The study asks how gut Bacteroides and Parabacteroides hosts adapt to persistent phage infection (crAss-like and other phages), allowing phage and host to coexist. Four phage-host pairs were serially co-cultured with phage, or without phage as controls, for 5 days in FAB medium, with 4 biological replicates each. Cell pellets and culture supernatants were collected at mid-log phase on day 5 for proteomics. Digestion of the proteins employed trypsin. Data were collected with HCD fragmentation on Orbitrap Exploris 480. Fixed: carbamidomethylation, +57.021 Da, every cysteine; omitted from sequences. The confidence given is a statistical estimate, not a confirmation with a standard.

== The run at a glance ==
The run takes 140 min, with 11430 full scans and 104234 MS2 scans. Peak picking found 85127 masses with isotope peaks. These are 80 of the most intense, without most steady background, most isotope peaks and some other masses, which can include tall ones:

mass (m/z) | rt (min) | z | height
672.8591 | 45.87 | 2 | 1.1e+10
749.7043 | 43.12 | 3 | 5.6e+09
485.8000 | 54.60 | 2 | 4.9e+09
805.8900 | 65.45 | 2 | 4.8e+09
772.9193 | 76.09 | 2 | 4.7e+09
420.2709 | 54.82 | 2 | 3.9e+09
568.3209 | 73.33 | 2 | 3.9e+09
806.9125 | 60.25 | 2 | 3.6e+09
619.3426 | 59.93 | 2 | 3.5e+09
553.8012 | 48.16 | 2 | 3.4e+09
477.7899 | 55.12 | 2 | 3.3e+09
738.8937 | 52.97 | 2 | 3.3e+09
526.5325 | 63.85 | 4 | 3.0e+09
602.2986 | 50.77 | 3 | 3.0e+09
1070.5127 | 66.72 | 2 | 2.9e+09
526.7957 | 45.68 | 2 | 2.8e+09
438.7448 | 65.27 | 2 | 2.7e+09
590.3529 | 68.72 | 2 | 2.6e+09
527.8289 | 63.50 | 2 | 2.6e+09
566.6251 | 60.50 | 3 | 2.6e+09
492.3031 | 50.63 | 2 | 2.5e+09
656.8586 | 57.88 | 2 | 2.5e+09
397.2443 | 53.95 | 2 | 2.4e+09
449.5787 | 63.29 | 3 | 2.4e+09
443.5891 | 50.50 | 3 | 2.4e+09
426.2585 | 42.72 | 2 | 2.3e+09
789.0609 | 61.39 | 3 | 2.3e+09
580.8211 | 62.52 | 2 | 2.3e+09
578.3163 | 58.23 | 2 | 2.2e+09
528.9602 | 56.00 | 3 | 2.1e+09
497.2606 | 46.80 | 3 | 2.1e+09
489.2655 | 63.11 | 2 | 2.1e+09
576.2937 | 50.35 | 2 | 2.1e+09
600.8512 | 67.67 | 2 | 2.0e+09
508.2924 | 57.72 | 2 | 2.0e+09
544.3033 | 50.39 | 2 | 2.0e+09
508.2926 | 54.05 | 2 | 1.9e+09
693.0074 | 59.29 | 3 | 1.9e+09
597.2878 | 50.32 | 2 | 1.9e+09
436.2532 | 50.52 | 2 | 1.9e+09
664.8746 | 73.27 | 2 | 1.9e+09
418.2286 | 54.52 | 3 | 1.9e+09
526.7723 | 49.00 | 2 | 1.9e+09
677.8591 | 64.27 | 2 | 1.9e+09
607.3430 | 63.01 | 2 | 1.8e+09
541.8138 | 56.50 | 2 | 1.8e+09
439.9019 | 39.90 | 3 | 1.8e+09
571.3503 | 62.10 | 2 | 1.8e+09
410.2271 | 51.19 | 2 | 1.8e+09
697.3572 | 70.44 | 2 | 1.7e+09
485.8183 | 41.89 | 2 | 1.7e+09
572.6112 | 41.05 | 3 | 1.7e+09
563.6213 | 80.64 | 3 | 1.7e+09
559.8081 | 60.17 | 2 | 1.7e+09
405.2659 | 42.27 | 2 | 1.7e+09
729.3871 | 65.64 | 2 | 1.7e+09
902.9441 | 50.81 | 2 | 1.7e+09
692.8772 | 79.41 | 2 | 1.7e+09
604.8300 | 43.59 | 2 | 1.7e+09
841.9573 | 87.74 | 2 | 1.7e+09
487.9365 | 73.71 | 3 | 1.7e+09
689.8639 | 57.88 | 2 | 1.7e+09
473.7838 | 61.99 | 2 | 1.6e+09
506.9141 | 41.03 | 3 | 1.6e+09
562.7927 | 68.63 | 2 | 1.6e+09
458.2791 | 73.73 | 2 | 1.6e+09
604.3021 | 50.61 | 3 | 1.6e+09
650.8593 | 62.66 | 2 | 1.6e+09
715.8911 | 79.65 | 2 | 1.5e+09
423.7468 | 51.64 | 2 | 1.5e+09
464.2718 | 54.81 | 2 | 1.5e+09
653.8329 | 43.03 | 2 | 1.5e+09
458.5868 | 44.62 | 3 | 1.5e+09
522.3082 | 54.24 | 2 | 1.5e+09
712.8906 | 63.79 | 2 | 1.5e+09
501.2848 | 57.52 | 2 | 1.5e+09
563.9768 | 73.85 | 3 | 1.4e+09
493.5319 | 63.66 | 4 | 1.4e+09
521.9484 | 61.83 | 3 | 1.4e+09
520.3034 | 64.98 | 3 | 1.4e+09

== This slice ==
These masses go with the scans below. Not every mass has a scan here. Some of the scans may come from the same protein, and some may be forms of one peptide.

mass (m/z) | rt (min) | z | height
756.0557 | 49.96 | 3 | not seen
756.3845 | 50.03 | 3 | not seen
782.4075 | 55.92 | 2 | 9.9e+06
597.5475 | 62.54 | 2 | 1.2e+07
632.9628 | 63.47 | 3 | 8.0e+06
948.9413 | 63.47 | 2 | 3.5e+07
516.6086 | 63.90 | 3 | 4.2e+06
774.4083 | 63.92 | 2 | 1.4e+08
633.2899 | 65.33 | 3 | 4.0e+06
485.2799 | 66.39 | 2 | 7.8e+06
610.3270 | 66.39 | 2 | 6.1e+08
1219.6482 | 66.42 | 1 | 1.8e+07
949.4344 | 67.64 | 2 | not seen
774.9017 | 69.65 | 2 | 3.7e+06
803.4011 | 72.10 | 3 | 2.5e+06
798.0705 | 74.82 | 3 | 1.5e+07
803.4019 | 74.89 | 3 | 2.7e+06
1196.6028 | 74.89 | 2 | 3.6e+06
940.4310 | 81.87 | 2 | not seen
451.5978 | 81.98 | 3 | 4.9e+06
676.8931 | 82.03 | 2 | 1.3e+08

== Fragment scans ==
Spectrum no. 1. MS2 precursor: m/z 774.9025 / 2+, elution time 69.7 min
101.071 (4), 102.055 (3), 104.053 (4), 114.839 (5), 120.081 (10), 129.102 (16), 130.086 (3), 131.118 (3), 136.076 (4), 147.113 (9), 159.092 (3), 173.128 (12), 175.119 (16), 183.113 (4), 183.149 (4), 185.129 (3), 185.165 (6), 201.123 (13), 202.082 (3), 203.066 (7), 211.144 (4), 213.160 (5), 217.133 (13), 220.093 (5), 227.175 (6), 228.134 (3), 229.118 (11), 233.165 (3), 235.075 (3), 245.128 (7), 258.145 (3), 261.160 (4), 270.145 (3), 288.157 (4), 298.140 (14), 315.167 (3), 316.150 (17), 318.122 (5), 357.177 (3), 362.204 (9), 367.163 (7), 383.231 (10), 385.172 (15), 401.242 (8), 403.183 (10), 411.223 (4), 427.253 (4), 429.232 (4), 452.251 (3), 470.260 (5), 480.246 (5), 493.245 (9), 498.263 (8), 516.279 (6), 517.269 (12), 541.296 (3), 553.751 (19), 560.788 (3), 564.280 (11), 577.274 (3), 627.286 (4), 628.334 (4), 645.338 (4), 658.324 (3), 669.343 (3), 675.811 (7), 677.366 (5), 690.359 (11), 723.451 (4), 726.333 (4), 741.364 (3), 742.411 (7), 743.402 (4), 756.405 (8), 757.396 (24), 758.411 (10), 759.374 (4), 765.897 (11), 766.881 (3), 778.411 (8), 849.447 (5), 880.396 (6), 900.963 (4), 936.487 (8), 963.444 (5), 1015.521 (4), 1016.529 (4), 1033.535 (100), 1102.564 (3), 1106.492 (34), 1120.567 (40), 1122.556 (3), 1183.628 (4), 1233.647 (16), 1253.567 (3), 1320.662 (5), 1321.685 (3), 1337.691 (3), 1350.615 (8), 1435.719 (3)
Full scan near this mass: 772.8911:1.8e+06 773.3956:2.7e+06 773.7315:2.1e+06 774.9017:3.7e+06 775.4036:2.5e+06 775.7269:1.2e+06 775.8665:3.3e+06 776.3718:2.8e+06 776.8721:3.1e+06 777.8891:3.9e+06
Peak identities:
101.071 immonium Q
104.053 immonium M
129.102 y_1-H2O+
130.086 y_1-NH3+
147.113 y_1+
185.129 internal LA
201.123 a_2+
203.066 internal N(+0.98)S
229.118 b_2+
258.145 y_2-NH3+
288.157 a_3+
298.140 b_3-H2O+
316.150 b_3+
357.177 internal PSAT
362.204 y_3+
401.242 a_4+
403.183 internal N(+0.98)SLS
411.223 b_4-H2O+
429.232 b_4+
470.260 internal PSATL
493.245 y_4+
517.269 y_10++
541.296 internal PSATLA
560.788 y_11++
564.280 y_5+
677.366 y_6+
765.897 prec-H2O++
778.411 y_7+
849.447 y_8+
936.487 y_9+
1015.521 y_10-H2O+
1016.529 y_10-H2O+ M+1
1033.535 y_10+
1102.564 y_11-H2O+
1120.567 y_11+
1233.647 y_12+
1435.719 y_14+
Proposed sequence: LN(+0.98)SLSPSATLAMSQK
Est. probability: 0.98

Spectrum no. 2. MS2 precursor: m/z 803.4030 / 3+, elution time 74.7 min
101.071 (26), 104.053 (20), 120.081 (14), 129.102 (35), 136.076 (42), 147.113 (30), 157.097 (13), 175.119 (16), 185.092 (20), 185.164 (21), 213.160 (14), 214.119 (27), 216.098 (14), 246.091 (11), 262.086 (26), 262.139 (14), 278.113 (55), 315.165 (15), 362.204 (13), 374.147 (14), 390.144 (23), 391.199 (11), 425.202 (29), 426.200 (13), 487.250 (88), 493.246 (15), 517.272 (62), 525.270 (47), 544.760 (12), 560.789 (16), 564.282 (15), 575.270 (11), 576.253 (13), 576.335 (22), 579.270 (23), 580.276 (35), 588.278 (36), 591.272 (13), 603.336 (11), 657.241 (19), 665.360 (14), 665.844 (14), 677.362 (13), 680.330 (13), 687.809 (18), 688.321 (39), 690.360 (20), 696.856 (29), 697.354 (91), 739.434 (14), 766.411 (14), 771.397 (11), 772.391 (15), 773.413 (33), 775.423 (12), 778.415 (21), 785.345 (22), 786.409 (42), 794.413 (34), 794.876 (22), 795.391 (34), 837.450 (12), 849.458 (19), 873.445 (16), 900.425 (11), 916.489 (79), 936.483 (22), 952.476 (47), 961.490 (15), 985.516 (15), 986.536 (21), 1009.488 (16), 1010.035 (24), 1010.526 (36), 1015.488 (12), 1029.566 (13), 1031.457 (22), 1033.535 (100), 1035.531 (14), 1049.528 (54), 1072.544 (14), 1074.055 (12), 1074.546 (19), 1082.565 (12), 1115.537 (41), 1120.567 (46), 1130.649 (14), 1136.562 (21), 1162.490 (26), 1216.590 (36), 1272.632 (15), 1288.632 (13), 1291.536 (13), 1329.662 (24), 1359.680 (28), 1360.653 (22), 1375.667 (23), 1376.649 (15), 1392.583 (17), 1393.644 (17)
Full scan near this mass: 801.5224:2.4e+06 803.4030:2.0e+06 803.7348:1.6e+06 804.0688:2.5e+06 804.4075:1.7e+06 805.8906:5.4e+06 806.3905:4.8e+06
Compared with scan 1, the neutral mass is about 859.40 Da heavier. Recurring here: scan 1's y_6+, y_7+, y_8+, y_9+, y_10+, y_10++, y_11+ and y_11++. Moved by the same mass: that scan's b_4+ to 1288.632 (b_11+ here).
Peak identities:
101.071 immonium Q
104.053 immonium M
129.102 y_1-H2O+
147.113 y_1+
262.086 b_2+
315.165 internal LNS
362.204 y_3+
390.144 b_3+
493.246 y_4+
517.272 y_10++
544.760 b_9++
560.789 y_11++
564.282 y_5+
579.270 b_10-H2O++
588.278 b_10++
677.362 y_6+
778.415 y_7+
849.458 y_8+
936.483 y_9+
1010.035 y_19++
1015.488 b_19-NH3++
1033.535 y_10+
1074.055 y_20++
1120.567 y_11+
1288.632 b_11+
1375.667 b_12+
Proposed sequence: M(+15.99)NQLSDRLNSLSPSATLAMSQK
Est. probability: 0.99

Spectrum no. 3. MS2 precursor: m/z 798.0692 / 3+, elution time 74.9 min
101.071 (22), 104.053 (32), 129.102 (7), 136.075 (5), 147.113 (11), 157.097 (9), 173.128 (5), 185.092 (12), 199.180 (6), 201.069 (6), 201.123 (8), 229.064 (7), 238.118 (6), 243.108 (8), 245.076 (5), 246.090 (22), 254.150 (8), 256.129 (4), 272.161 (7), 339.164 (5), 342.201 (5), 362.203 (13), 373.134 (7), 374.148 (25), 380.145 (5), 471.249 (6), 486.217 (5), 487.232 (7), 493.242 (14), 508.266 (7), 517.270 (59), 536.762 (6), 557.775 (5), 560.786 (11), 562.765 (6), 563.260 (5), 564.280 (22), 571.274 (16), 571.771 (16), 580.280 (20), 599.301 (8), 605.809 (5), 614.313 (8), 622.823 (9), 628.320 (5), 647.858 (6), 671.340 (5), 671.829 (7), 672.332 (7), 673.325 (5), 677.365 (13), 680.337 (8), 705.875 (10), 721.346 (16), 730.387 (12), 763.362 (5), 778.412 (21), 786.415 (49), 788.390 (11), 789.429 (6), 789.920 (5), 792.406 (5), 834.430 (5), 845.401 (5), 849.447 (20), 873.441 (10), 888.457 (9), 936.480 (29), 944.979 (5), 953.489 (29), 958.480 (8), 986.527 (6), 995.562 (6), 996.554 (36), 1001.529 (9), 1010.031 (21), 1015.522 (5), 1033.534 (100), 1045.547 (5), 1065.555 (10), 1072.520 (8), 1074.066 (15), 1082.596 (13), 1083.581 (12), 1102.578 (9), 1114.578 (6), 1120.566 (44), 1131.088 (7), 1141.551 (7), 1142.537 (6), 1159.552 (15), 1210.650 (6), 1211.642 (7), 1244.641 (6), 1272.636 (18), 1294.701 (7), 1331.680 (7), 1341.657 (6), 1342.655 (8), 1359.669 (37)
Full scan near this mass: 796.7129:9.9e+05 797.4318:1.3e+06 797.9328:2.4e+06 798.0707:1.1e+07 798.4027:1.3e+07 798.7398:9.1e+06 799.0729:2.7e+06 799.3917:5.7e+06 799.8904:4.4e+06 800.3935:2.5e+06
Compared with scan 2, this peptide measures about 16.00 Da lighter. Shared peaks include scan 2's y_8+, y_9+, y_10+, y_10++, y_11+, y_11++, y_19++ and y_20++. Shifted by that mass, divided by the ion's charge: scan 2's b_2+ to 246.090, b_3+ to 374.148, b_9++ to 536.762, b_10++ to 580.280, b_11+ to 1272.636.
Peak identities:
101.071 immonium Q
104.053 immonium M
129.102 y_1-H2O+
147.113 y_1+
157.097 internal SP-CO
173.128 internal LS-CO
185.092 internal SP
201.123 internal LS
229.064 b_2-NH3+
238.118 y_4-H2O++
243.108 internal NQ
246.090 b_2+
256.129 internal PSA
362.203 y_3+
374.148 b_3+
487.232 b_4+
493.242 y_4+
508.266 y_10-H2O++
517.270 y_10++
536.762 b_9++
560.786 y_11++
564.280 y_5+
571.274 b_10-H2O++
571.771 b_10-NH3++
580.280 b_10++
671.829 b_12-NH3++
672.332 b_12-NH3++ M+1
677.365 y_6+
680.337 b_12++
778.412 y_7+
845.401 b_7+
849.447 y_8+
936.480 y_9+
944.979 y_18-NH3++
953.489 y_18++
958.480 b_8+
1010.031 y_19++
1015.522 y_10-H2O+
1033.534 y_10+
1065.555 y_20-NH3++
1072.520 b_9+
1074.066 y_20++
1120.566 y_11+
1131.088 y_21++
1141.551 b_10-H2O+
1159.552 b_10+
1244.641 a_11+
1272.636 b_11+
1331.680 a_12+
1341.657 b_12-H2O+
1342.655 b_12-H2O+ M+1
1359.669 b_12+
Proposed sequence: MNQLSDRLNSLSPSATLAMSQK
Est. probability: 0.99

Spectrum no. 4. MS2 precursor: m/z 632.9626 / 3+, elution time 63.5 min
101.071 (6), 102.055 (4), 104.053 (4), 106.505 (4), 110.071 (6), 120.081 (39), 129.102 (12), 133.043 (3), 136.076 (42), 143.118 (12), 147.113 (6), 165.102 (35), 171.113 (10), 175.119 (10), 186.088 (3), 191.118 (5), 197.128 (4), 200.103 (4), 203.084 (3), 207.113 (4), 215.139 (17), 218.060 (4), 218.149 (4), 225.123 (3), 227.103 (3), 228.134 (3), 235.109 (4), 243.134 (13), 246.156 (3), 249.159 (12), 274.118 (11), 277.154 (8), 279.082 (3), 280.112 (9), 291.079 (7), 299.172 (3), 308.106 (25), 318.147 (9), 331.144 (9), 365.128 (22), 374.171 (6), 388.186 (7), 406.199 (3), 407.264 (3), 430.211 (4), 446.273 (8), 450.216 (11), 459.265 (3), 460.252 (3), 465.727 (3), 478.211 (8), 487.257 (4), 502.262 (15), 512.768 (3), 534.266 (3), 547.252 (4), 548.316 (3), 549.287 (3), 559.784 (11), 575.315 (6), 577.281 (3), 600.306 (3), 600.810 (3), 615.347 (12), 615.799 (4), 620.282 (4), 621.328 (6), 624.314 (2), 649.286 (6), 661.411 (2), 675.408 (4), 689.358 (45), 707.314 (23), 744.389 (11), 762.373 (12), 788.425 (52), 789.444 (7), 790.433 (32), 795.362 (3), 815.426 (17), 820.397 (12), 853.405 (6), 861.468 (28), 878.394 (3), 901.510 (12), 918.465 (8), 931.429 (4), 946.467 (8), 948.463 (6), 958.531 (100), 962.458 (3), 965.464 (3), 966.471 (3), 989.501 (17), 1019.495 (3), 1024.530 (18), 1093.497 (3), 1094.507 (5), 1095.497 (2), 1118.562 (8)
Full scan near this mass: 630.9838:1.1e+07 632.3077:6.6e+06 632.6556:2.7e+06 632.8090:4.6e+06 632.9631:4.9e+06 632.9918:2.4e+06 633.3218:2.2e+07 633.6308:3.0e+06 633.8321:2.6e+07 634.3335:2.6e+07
Peak identities:
101.071 immonium Q
102.055 a_1+
129.102 y_1-H2O+
133.043 immonium C(cam)
136.076 immonium Y
147.113 y_1+
218.149 y_2+
460.252 y_5+
465.727 y_9-H2O++
620.282 y_6+
707.314 y_7+
820.397 y_8+
878.394 b_8+
948.463 y_9+
1019.495 y_10+
Proposed sequence: ENGLEYTAAQISCANGAK
Est. probability: 0.90
Probably co-isolated: FCGLVNESLAR (2+), giving y_1+ 175.119, y_2+ 246.156, b_2+ 308.106, b_3+ 365.128, y_4+ 446.273, b_4+ 478.211, y_5+ 575.315, b_5+ 577.281, y_6+ 689.358, y_7+ 788.425, y_8+ 901.510, y_9+ 958.531, y_10+ 1118.562

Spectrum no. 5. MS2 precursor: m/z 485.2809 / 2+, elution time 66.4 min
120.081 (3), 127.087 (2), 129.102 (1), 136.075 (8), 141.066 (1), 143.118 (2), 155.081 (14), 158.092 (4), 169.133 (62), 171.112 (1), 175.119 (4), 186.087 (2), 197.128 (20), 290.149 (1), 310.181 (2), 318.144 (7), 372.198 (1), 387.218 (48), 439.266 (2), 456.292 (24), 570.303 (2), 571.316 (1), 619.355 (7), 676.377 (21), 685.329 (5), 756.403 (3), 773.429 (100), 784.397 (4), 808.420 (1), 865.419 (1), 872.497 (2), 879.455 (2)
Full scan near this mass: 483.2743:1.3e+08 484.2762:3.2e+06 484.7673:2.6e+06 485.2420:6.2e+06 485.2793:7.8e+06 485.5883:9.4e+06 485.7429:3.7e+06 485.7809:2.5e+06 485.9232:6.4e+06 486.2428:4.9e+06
Peak identities:
127.087 internal PG-CO
136.075 immonium Y
155.081 internal PG
158.092 y_1-NH3+
169.133 a_2+
175.119 y_1+
197.128 b_2+
310.181 y_5++
318.144 internal PGY
387.218 y_7++
439.266 y_4-NH3+
456.292 y_4+
619.355 y_5+
676.377 y_6+
756.403 y_7-NH3+
773.429 y_7+
872.497 y_8+
Proposed sequence: PVPGYPALR
Est. probability: 0.99

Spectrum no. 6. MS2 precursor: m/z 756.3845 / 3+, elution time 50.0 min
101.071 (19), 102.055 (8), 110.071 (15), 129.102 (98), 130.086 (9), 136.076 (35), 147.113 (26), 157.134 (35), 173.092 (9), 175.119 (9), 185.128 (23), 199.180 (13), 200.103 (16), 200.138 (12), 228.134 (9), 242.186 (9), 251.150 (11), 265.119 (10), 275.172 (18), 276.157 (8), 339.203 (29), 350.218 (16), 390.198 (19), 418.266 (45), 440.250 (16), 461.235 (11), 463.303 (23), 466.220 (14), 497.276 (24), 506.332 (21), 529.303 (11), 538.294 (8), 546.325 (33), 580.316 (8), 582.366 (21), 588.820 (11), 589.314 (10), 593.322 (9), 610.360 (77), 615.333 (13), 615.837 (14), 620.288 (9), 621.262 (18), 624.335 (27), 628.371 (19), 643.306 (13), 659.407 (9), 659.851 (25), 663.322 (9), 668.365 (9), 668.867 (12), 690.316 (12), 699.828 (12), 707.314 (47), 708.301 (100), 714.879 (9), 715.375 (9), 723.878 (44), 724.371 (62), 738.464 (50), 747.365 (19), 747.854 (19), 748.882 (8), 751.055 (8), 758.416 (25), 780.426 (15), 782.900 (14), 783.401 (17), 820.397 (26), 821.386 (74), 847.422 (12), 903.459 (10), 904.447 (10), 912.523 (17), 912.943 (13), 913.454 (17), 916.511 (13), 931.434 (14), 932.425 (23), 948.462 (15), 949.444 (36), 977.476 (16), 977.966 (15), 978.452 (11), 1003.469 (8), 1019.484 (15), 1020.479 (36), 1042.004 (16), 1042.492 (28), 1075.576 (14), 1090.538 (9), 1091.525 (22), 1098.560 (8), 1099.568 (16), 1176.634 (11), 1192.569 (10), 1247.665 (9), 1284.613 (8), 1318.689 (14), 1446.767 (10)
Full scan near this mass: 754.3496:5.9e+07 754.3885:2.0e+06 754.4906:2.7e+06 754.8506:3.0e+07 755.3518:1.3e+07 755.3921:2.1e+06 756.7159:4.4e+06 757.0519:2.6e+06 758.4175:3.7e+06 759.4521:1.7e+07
Peak identities:
101.071 immonium Q
102.055 immonium E
129.102 y_1-H2O+
130.086 y_1-NH3+
136.076 immonium Y
147.113 y_1+
200.138 y_2-H2O+
242.186 b_2+
275.172 y_3+
390.198 y_4+
461.235 y_5+
466.220 y_9-H2O++
538.294 b_9++
588.820 b_10++
615.333 b_11-H2O++
615.837 b_11-H2O++ M+1
621.262 y_6+
624.335 b_11++
659.851 b_12++
708.301 y_7+
714.879 b_13-H2O++
715.375 b_13-NH3++
723.878 b_13++
780.426 b_14++
821.386 y_8+
912.523 b_8+
931.434 y_9-H2O+
932.425 y_9-NH3+
949.444 y_9+
1003.469 y_10-NH3+
1020.479 y_10+
1075.576 b_9+
1091.525 y_11+
1176.634 b_10+
1192.569 y_12+
1247.665 b_11+
1318.689 b_12+
1446.767 b_13+
Proposed sequence: LKKENGLEYTAAQISCAN(+0.98)GAK
Est. probability: 0.98

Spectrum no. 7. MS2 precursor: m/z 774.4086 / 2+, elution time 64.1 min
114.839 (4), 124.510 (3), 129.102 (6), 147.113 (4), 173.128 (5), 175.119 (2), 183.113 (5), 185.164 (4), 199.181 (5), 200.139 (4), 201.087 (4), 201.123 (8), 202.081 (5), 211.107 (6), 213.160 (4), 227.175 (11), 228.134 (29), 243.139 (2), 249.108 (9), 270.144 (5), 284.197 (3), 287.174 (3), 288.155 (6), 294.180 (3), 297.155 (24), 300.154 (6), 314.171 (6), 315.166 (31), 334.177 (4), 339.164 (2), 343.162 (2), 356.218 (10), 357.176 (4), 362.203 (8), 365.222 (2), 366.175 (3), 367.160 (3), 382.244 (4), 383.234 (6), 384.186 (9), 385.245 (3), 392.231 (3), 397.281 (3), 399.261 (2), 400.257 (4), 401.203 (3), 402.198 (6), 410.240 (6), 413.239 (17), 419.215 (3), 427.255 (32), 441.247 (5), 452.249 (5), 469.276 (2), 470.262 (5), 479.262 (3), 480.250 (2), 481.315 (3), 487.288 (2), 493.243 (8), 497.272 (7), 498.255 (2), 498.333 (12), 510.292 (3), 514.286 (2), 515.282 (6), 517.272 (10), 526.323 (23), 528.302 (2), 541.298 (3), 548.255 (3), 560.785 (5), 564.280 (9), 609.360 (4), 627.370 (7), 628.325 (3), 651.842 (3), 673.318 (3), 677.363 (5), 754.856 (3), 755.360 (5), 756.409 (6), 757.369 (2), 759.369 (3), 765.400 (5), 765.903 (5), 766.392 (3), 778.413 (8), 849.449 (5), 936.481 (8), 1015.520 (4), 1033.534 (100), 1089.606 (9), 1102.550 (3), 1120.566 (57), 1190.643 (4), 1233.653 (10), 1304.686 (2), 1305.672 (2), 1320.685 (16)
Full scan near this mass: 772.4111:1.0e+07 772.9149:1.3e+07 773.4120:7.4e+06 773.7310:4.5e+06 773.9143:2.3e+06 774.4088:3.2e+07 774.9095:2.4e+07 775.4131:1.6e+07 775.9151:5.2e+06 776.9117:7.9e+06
Relative to scan 1, the neutral mass is about 0.99 Da lighter. Recurring here: scan 1's y_7+, y_8+, y_9+, y_10+, y_10++, y_11+, y_11++ and y_12+. Shifted by that mass: that scan's b_2+ to 228.134, b_3+ to 315.166.
Peak identities:
129.102 y_1-H2O+
147.113 y_1+
173.128 internal SL-CO
183.113 internal SL-H2O
200.139 a_2+
201.123 internal SL
202.081 internal NS
211.107 b_2-NH3+
228.134 b_2+
270.144 internal SLS-H2O
287.174 a_3+
288.155 internal SLS
297.155 b_3-H2O+
315.166 b_3+
343.162 internal SPSA
357.176 internal PSAT
362.203 y_3+
402.198 internal NSLS
410.240 b_4-H2O+
470.262 internal PSATL
487.288 a_5+
493.243 y_4+
497.272 b_5-H2O+
498.255 b_5-NH3+
515.282 b_5+
517.272 y_10++
541.298 internal PSATLA
560.785 y_11++
564.280 y_5+
651.842 y_13-H2O++
677.363 y_6+
765.400 prec-H2O++
765.903 prec-H2O++ M+1
778.413 y_7+
849.449 y_8+
936.481 y_9+
1015.520 y_10-H2O+
1033.534 y_10+
1102.550 y_11-H2O+
1120.566 y_11+
1233.653 y_12+
1320.685 y_13+
Proposed sequence: LNSLSPSATLAMSQK
Est. probability: 0.99

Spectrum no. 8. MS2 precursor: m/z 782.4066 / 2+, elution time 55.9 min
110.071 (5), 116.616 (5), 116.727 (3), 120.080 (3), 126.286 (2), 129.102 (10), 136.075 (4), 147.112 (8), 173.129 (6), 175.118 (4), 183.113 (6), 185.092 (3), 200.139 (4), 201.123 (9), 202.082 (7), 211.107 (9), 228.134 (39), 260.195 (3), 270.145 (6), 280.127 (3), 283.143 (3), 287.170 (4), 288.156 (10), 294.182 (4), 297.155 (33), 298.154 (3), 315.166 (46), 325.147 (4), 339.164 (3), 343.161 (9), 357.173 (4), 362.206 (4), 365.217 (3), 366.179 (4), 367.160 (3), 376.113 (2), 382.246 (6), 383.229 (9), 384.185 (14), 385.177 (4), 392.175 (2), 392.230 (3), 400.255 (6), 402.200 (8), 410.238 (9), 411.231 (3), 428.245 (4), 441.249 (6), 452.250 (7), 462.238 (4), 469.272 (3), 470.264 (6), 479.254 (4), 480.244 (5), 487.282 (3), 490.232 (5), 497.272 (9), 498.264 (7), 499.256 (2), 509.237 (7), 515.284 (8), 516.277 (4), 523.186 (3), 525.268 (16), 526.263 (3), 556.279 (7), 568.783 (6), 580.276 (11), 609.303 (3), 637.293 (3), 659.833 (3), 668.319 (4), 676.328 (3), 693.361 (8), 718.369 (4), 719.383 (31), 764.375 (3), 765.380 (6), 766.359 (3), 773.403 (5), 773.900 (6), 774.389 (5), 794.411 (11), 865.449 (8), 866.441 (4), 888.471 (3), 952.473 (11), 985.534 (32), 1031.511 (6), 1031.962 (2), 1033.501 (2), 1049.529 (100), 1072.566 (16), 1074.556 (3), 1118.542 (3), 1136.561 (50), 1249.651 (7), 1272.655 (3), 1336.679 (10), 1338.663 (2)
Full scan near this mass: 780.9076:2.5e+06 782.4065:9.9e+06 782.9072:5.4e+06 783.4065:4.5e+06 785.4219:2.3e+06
Compared with scan 7, this peptide measures about 16.00 Da heavier. Shared peaks include scan 7's b_2+, b_3+, b_5+, y_1+ and y_3+. Shifted by that mass: that scan's y_4+ to 509.237, y_5+ to 580.276, y_6+ to 693.361, y_7+ to 794.411, y_8+ to 865.449.
Peak identities:
129.102 y_1-H2O+
147.112 y_1+
173.129 internal SL-CO
183.113 internal SL-H2O
185.092 internal SP
200.139 a_2+
201.123 internal SL
202.082 internal NS
211.107 b_2-NH3+
228.134 b_2+
270.145 internal SLS-H2O
287.170 a_3+
288.156 internal SLS
297.155 b_3-H2O+
315.166 b_3+
343.161 internal SPSA
362.206 y_3+
400.255 a_4+
402.200 internal NSLS
410.238 b_4-H2O+
411.231 b_4-NH3+
428.245 b_4+
470.264 internal PSATL
497.272 b_5-H2O+
498.264 b_5-NH3+
509.237 y_4+
515.284 b_5+
516.277 y_5-CH4SO+
525.268 y_10++
568.783 y_11++
580.276 y_5+
659.833 y_13-H2O++
676.328 y_6-NH3+
693.361 y_6+
773.403 prec-H2O++
773.900 prec-NH3++
794.411 y_7+
865.449 y_8+
952.473 y_9+
985.534 y_10-CH4SO+
1031.511 y_10-H2O+
1049.529 y_10+
1072.566 y_11-CH4SO+
1118.542 y_11-H2O+
1136.561 y_11+
1249.651 y_12+
1336.679 y_13+
Proposed sequence: LNSLSPSATLAM(+15.99)SQK
Est. probability: 0.99

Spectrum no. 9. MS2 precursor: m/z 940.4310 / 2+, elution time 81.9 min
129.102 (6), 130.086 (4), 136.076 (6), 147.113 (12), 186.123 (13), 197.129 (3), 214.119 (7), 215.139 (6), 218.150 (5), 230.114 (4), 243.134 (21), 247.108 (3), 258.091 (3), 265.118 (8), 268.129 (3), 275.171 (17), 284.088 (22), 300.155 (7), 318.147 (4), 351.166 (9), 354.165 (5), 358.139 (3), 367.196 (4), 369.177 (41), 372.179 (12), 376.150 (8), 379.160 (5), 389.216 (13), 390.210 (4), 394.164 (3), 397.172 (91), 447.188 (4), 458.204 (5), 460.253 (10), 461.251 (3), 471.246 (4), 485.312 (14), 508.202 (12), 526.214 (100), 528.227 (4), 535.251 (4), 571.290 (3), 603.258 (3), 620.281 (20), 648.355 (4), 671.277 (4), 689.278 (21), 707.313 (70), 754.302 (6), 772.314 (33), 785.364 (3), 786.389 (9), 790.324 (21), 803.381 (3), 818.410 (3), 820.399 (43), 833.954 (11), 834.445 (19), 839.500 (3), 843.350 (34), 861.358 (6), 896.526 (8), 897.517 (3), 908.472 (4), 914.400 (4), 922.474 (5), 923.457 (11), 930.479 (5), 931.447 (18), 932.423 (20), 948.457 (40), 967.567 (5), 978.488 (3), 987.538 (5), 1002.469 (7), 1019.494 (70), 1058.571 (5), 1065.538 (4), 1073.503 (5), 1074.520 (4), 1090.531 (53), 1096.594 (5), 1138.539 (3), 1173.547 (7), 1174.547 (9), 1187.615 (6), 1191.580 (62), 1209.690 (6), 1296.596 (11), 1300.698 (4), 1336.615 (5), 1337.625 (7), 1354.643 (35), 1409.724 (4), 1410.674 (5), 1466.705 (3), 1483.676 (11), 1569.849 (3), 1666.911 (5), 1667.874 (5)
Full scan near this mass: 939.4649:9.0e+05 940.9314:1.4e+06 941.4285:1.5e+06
Relative to scan 4, the neutral mass is about 17.02 Da lighter. Shared peaks include scan 4's y_1+, y_2+, y_5+, y_6+, y_7+, y_8+, y_9+ and y_10+. Moved by the same mass: scan 4's b_8+ to 861.358.
Peak identities:
129.102 y_1-H2O+
130.086 y_1-NH3+
136.076 immonium Y
147.113 y_1+
215.139 internal LE-CO
218.150 y_2+
243.134 internal LE
247.108 internal YT-H2O
265.118 internal YT
268.129 internal N(-17.03)GL
275.171 y_3+
284.088 b_3+
300.155 internal GLE
369.177 a_4+
376.150 internal EYT-H2O
379.160 b_4-H2O+
389.216 y_4+
394.164 internal EYT
397.172 b_4+
460.253 y_5+
508.202 b_5-H2O+
526.214 b_5+
603.258 y_6-NH3+
620.281 y_6+
689.278 b_6+
707.313 y_7+
772.314 b_7-H2O+
790.324 b_7+
820.399 y_8+
843.350 b_8-H2O+
861.358 b_8+
948.457 y_9+
1002.469 y_10-NH3+
1019.494 y_10+
1073.503 y_11-NH3+
1090.531 y_11+
1173.547 b_11+
1174.547 y_12-NH3+
1191.580 y_12+
1337.625 y_13-NH3+
1354.643 y_13+
1483.676 y_14+
Proposed sequence: EN(-17.03)GLEYTAAQISCANGAK
Est. probability: 0.70
Lower-ranked matches: something unlisted, 0.30

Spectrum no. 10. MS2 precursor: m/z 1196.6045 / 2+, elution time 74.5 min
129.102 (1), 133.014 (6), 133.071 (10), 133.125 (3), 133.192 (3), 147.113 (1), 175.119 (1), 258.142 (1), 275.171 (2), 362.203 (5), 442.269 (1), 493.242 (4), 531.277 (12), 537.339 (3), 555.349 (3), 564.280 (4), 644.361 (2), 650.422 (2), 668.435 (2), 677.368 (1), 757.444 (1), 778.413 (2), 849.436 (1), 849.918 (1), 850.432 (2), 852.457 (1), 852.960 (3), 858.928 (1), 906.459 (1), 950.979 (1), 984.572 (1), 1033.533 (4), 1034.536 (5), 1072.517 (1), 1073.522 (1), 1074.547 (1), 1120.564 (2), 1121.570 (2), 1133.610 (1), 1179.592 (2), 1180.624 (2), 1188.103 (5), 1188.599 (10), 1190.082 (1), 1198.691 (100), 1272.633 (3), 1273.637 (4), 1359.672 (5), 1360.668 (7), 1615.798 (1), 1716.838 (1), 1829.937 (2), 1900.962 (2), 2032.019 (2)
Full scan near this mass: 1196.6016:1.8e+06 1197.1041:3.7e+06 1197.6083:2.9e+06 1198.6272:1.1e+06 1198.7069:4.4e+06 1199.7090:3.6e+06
The same neutral mass as scan 3, in a different charge state and at about the same time. The peaks in common include that scan's y_1+, y_3+, y_4+, y_5+, y_6+, y_7+, y_10+ and y_11+.
Peak identities:
129.102 y_1-H2O+
147.113 y_1+
258.142 y_2-NH3+
275.171 y_2+
362.203 y_3+
493.242 y_4+
564.280 y_5+
677.368 y_6+
778.413 y_7+
852.457 y_16++
1033.533 y_10+
1034.536 y_10+ M+1
1072.517 b_9+
1073.522 b_9+ M+1
1120.564 y_11+
1121.570 y_11+ M+1
1272.633 b_11+
1273.637 b_11+ M+1
1359.672 b_12+
1360.668 b_12+ M+1
Proposed sequence: MNQLSDRLNSLSPSATLAMSQK
Est. probability: 0.99

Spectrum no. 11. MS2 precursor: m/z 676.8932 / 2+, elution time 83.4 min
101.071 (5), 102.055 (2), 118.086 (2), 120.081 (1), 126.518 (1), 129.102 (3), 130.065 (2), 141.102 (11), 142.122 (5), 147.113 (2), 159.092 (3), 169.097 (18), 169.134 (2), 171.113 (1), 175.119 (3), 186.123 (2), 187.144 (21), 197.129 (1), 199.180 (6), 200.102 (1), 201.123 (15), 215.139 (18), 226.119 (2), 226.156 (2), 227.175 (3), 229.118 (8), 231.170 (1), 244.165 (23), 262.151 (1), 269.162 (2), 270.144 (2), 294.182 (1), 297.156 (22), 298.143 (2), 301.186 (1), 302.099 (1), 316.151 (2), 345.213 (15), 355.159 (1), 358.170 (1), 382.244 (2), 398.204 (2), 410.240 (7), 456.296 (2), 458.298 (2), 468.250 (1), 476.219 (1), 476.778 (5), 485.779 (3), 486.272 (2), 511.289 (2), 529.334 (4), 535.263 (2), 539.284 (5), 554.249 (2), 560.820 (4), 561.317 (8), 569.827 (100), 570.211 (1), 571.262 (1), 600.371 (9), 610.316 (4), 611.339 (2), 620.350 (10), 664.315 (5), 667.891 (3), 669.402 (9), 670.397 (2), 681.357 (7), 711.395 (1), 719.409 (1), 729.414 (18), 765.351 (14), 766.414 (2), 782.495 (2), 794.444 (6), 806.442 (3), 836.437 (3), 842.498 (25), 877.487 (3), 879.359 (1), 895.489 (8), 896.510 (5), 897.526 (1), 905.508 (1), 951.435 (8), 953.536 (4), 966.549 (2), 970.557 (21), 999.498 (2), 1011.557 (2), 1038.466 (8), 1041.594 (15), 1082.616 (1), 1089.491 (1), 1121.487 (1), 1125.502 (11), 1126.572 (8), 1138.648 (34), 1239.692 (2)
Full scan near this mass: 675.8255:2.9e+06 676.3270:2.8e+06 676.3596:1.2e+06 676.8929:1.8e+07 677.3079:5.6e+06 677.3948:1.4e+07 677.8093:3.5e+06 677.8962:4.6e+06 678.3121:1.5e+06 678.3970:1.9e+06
Peak identities:
101.071 immonium Q
102.055 immonium E
129.102 y_1-H2O+
141.102 internal PA-CO
147.113 y_1+
169.097 internal PA
187.144 a_2+
197.129 b_2-H2O+
200.102 internal AQ
215.139 b_2+
226.156 y_2-H2O+
244.165 y_2+
270.144 internal TPA
294.182 b_3-H2O+
297.156 internal PAQ
345.213 y_3+
398.204 internal TPAQ
410.240 internal PAQL
458.298 y_4+
476.778 y_9-H2O++
485.779 y_9++
511.289 b_5+
529.334 y_5+
539.284 internal PAQLE
560.820 y_11-H2O++
561.317 y_11-NH3++
569.827 y_11++
600.371 y_6+
610.316 internal PAQLEA
611.339 y_12-H2O++
620.350 y_12++
667.891 prec-H2O++
729.414 y_7+
806.442 b_8-H2O+
842.498 y_8+
895.489 b_9+
953.536 y_9-NH3+
970.557 y_9+
1041.594 y_10+
1138.648 y_11+
1239.692 y_12+
Proposed sequence: ITPAQLEAAITPK
Est. probability: 0.99
Probably co-isolated: DLSSWTECLSR (2+), giving y_1+ 175.119, b_2+ 229.118, y_2+ 262.151, b_3+ 316.151, y_4+ 535.263, y_6+ 765.351, y_7+ 951.435, y_8+ 1038.466, y_9+ 1125.502

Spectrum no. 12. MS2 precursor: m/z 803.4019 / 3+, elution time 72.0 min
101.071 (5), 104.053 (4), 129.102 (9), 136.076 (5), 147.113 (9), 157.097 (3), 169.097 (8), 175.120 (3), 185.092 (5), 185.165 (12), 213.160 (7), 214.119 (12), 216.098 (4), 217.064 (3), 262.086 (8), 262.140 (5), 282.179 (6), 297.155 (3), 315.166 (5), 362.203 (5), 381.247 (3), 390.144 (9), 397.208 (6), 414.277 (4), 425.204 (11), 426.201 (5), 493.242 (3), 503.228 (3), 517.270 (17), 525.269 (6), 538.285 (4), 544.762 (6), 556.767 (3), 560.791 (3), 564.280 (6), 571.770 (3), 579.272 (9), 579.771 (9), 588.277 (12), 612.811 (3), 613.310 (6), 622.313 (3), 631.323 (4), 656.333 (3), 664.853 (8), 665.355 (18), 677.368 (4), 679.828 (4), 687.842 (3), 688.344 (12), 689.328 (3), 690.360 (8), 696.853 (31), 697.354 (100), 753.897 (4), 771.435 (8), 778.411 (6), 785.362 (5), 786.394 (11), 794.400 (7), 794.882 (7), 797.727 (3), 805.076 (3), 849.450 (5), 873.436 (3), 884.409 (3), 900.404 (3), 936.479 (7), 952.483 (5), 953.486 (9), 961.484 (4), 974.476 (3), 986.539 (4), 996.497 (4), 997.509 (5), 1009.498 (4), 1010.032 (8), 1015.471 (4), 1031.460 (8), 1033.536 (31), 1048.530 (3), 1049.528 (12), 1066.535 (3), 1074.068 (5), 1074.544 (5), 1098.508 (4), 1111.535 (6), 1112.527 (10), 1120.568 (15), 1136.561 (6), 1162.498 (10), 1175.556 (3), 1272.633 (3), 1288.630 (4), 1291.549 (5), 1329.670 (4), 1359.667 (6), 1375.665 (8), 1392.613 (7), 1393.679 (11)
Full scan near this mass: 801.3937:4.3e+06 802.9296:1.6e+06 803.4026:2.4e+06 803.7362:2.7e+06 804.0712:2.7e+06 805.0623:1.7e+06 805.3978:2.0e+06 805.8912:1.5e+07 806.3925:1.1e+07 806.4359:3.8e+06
Same precursor as scan 2, but 3 min earlier. The peaks in common include that scan's y_8+, y_9+, y_10+, y_10++, y_11+, y_11++, y_19++ and y_20++.
Peak identities:
101.071 immonium Q
104.053 immonium M
129.102 y_1-H2O+
147.113 y_1+
262.086 b_2+
297.155 internal LNS-H2O
315.166 internal LNS
362.203 y_3+
390.144 b_3+
493.242 y_4+
503.228 b_4+
517.270 y_10++
544.762 b_9++
560.791 y_11++
564.280 y_5+
579.272 b_10-H2O++
579.771 b_10-H2O++ M+1
588.277 b_10++
677.368 y_6+
679.828 b_12-NH3++
778.411 y_7+
797.727 prec-NH3+++
849.450 y_8+
936.479 y_9+
953.486 y_18++
974.476 b_8+
1010.032 y_19++
1033.536 y_10+
1074.068 y_20++
1120.568 y_11+
1175.556 b_10+
1288.630 b_11+
1375.665 b_12+
Proposed sequence: M(+15.99)NQLSDRLNSLSPSATLAMSQK
Est. probability: 0.99

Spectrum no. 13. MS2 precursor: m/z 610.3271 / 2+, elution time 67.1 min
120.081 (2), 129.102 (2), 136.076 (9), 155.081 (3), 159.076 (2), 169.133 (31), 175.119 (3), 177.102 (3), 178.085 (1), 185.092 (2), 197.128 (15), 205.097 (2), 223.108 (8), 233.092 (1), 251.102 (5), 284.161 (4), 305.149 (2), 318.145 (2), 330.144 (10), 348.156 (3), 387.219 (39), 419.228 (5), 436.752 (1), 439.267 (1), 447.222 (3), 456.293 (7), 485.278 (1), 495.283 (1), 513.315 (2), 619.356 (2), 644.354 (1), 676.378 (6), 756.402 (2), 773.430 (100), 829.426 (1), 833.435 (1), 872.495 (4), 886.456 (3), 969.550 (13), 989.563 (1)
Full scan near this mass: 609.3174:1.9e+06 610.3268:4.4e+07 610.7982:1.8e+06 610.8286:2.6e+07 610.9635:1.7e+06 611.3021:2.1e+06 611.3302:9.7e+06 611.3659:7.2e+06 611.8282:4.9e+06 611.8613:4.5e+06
Against scan 5, this peptide measures about 250.09 Da heavier. The two peak together, so the shorter may have broken off the longer in the ion source. Recurring here: scan 5's y_1+, y_4+, y_5+, y_6+, y_7+, y_7++ and y_8+. Moved by the same mass: scan 5's b_2+ to 447.222 (b_4+ here).
Peak identities:
136.076 immonium Y
155.081 internal PG
169.133 internal PV-CO
175.119 y_1+
185.092 internal SP
197.128 internal PV
223.108 a_2+
233.092 b_2-H2O+
251.102 b_2+
284.161 internal SPV
318.145 internal PGY
330.144 b_3-H2O+
348.156 b_3+
387.219 y_7++
419.228 a_4+
436.752 y_8++
439.267 y_4-NH3+
447.222 b_4+
456.293 y_4+
485.278 y_9++
619.356 y_5+
676.378 y_6+
756.402 y_7-NH3+
773.430 y_7+
872.495 y_8+
969.550 y_9+
Proposed sequence: YSPVPGYPALR
Est. probability: 0.99

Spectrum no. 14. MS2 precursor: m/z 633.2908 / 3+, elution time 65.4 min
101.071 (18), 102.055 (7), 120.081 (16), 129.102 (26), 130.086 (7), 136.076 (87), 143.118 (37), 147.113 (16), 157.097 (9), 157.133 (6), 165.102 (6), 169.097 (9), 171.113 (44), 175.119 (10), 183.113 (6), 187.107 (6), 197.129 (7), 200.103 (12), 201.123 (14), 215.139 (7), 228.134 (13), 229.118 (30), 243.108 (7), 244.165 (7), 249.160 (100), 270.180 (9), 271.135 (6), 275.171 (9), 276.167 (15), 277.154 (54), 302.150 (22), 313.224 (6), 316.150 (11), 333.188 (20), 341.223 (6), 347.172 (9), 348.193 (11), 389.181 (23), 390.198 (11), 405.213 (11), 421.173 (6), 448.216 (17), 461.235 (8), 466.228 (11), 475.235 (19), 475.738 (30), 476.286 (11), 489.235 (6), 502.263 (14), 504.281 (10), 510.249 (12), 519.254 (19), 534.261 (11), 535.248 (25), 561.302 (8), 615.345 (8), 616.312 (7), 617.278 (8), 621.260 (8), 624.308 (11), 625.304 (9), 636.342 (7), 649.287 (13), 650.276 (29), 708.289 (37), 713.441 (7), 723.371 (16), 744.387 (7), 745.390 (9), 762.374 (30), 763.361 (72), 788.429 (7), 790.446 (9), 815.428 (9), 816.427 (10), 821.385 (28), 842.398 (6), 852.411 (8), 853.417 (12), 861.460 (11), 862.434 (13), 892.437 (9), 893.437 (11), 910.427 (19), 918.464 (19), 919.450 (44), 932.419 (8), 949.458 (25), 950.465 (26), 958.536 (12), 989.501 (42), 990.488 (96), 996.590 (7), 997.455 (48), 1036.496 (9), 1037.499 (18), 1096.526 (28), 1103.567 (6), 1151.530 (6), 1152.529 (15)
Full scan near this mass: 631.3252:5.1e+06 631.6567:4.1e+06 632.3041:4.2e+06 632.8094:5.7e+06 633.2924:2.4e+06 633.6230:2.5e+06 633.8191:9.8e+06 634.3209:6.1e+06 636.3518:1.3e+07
Relative to scan 4, this peptide measures about 0.98 Da heavier. The peaks in common include that scan's y_1+. Shifted by that mass: that scan's y_5+ to 461.235, y_6+ to 621.260, y_7+ to 708.289, y_8+ to 821.385.
Peak identities:
101.071 immonium Q
102.055 a_1+
129.102 y_1-H2O+
130.086 y_1-NH3+
136.076 immonium Y
147.113 y_1+
201.123 y_2-NH3+
275.171 y_3+
390.198 y_4+
461.235 y_5+
621.260 y_6+
708.289 y_7+
821.385 y_8+
932.419 y_9-NH3+
Proposed sequence: ENGLEYTAAQISCAN(+0.98)GAK
Est. probability: 0.90

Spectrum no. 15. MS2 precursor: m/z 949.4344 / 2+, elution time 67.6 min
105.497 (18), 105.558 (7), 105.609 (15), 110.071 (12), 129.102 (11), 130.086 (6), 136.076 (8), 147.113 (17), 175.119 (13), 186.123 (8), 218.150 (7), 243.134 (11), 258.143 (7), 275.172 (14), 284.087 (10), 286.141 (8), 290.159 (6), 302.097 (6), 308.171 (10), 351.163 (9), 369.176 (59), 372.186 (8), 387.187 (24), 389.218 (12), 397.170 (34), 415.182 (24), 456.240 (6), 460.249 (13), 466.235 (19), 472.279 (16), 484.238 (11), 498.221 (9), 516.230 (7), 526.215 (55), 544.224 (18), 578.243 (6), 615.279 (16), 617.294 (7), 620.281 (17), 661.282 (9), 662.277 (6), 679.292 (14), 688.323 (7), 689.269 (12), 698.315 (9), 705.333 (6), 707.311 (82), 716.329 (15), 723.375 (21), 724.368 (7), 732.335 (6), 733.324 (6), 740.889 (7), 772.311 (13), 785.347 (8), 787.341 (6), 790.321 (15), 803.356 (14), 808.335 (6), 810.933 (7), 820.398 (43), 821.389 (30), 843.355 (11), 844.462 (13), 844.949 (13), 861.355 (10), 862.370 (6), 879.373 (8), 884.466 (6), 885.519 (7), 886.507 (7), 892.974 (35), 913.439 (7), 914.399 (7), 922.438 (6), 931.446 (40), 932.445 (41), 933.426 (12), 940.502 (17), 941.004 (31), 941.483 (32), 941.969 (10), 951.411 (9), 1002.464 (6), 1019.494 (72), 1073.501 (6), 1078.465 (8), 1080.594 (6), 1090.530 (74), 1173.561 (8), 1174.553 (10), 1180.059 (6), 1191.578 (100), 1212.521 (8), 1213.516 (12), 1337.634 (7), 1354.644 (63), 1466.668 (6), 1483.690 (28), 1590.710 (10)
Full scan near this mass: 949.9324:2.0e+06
Against scan 4, the neutral mass is about 0.99 Da heavier. Shared peaks include scan 4's y_1+, y_2+, y_5+, y_6+, y_7+, y_8+ and y_10+. Shifted by that mass: that scan's b_8+ to 879.373.
Peak identities:
129.102 y_1-H2O+
130.086 y_1-NH3+
136.076 immonium Y
147.113 y_1+
218.150 y_2+
243.134 internal LE
258.143 y_3-NH3+
275.172 y_3+
284.087 b_3-H2O+
286.141 internal N(+0.98)GL
302.097 b_3+
372.186 y_4-NH3+
387.187 a_4+
389.218 y_4+
397.170 b_4-H2O+
415.182 b_4+
460.249 y_5+
516.230 a_5+
526.215 b_5-H2O+
544.224 b_5+
620.281 y_6+
707.311 y_7+
790.321 b_7-H2O+
808.335 b_7+
820.398 y_8+
861.355 b_8-H2O+
879.373 b_8+
1002.464 y_10-NH3+
1019.494 y_10+
1073.501 y_11-NH3+
1078.465 b_10+
1090.530 y_11+
1174.553 y_12-NH3+
1191.578 y_12+
1354.644 y_13+
1466.668 y_14-NH3+
1483.690 y_14+
Proposed sequence: EN(+0.98)GLEYTAAQISCANGAK
Est. probability: 0.98

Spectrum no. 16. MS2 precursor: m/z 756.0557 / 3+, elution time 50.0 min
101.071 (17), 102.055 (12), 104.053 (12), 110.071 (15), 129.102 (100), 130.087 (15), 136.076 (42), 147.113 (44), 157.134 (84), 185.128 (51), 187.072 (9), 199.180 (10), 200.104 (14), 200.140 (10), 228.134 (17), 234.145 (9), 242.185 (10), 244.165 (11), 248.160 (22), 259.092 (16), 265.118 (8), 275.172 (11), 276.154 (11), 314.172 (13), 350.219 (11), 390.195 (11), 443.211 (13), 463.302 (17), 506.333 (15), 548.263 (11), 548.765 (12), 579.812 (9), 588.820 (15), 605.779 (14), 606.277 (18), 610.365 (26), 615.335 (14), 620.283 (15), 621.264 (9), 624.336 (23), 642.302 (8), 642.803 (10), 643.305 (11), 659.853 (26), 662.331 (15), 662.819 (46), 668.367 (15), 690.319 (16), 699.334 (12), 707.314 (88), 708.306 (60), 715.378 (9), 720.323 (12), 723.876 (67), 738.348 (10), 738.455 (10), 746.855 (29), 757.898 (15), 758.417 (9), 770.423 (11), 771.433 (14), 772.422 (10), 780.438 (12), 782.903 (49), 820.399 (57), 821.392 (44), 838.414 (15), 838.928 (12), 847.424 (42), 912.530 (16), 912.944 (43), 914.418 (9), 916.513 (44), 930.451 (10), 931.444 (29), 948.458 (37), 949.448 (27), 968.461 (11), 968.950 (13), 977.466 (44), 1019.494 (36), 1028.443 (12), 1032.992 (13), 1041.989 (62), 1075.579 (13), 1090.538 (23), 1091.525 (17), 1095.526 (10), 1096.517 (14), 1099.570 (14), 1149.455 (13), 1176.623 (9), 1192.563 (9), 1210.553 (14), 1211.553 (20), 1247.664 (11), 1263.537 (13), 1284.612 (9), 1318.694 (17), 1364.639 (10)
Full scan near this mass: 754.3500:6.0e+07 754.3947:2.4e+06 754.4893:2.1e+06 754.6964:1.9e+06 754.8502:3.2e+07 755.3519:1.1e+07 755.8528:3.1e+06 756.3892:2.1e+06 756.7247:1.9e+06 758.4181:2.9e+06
Compared with scan 6, this peptide measures about 0.99 Da lighter. The peaks in common include scan 6's b_10++, b_11+, b_11++, b_12+, b_12++, b_13++, y_1+ and y_3+. Shifted by that mass: scan 6's y_6+ to 620.283, y_7+ to 707.314, y_8+ to 820.399, y_9+ to 948.458, y_10+ to 1019.494.
Peak identities:
101.071 immonium Q
102.055 immonium E
129.102 y_1-H2O+
130.087 y_1-NH3+
136.076 immonium Y
147.113 y_1+
200.140 y_2-H2O+
242.185 b_2+
275.172 y_3+
579.812 b_10-H2O++
588.820 b_10++
615.335 b_11-H2O++
620.283 y_6+
624.336 b_11++
659.853 b_12++
707.314 y_7+
723.876 b_13++
820.399 y_8+
930.451 y_9-H2O+
948.458 y_9+
1019.494 y_10+
1075.579 b_9+
1090.538 y_11+
1176.623 b_10+
1247.664 b_11+
1318.694 b_12+
Proposed sequence: LKKENGLEYTAAQISCANGAK
Est. probability: 0.99

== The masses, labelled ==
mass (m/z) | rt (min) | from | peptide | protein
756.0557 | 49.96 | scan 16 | LKKENGLEYTAAQISCANGAK | Aminotransferase (A0A415AB80)
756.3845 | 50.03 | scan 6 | LKKENGLEYTAAQISCAN(+0.98)GAK | Aminotransferase (A0A415AB80)
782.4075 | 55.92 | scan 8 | LNSLSPSATLAM(+15.99)SQK | Aminotransferase (A0A415AB80)
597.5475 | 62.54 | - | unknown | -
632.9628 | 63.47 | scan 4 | ENGLEYTAAQISCANGAK | Aminotransferase (A0A415AB80)
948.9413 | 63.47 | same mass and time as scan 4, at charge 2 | ENGLEYTAAQISCANGAK | Aminotransferase (A0A415AB80)
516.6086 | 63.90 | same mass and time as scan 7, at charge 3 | LNSLSPSATLAMSQK | Aminotransferase (A0A415AB80)
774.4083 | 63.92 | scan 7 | LNSLSPSATLAMSQK | Aminotransferase (A0A415AB80)
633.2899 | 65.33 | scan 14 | ENGLEYTAAQISCAN(+0.98)GAK | Aminotransferase (A0A415AB80)
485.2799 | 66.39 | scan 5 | PVPGYPALR | Aminotransferase (A0A415AB80)
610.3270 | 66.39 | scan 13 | YSPVPGYPALR | Aminotransferase (A0A415AB80)
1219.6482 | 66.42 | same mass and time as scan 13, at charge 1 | YSPVPGYPALR | Aminotransferase (A0A415AB80)
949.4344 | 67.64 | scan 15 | EN(+0.98)GLEYTAAQISCANGAK | Aminotransferase (A0A415AB80)
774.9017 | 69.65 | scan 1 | LN(+0.98)SLSPSATLAMSQK | Aminotransferase (A0A415AB80)
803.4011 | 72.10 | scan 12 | M(+15.99)NQLSDRLNSLSPSATLAMSQK | Aminotransferase (A0A415AB80)
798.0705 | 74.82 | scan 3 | MNQLSDRLNSLSPSATLAMSQK | Aminotransferase (A0A415AB80)
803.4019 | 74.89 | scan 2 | M(+15.99)NQLSDRLNSLSPSATLAMSQK | Aminotransferase (A0A415AB80)
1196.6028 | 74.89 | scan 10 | MNQLSDRLNSLSPSATLAMSQK | Aminotransferase (A0A415AB80)
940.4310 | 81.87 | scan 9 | EN(-17.03)GLEYTAAQISCANGAK (uncertain) | Aminotransferase (A0A415AB80), if the peptide is right
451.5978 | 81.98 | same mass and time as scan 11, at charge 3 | ITPAQLEAAITPK | Aminotransferase (A0A415AB80)
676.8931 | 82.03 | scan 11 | ITPAQLEAAITPK | Aminotransferase (A0A415AB80)

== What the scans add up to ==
- Scans 1, 2, 3, 4, 5, 6, 7, 8, 10, 11, 12, 13, 14, 15 and 16: 7 peptides of Aminotransferase (DWZ95_21220, A0A415AB80, Bacteroides intestinalis). These scans cover residues 1-22, 64-74, 81-101 and 152-164 of its 397 residues. Scan 9 may belong here too.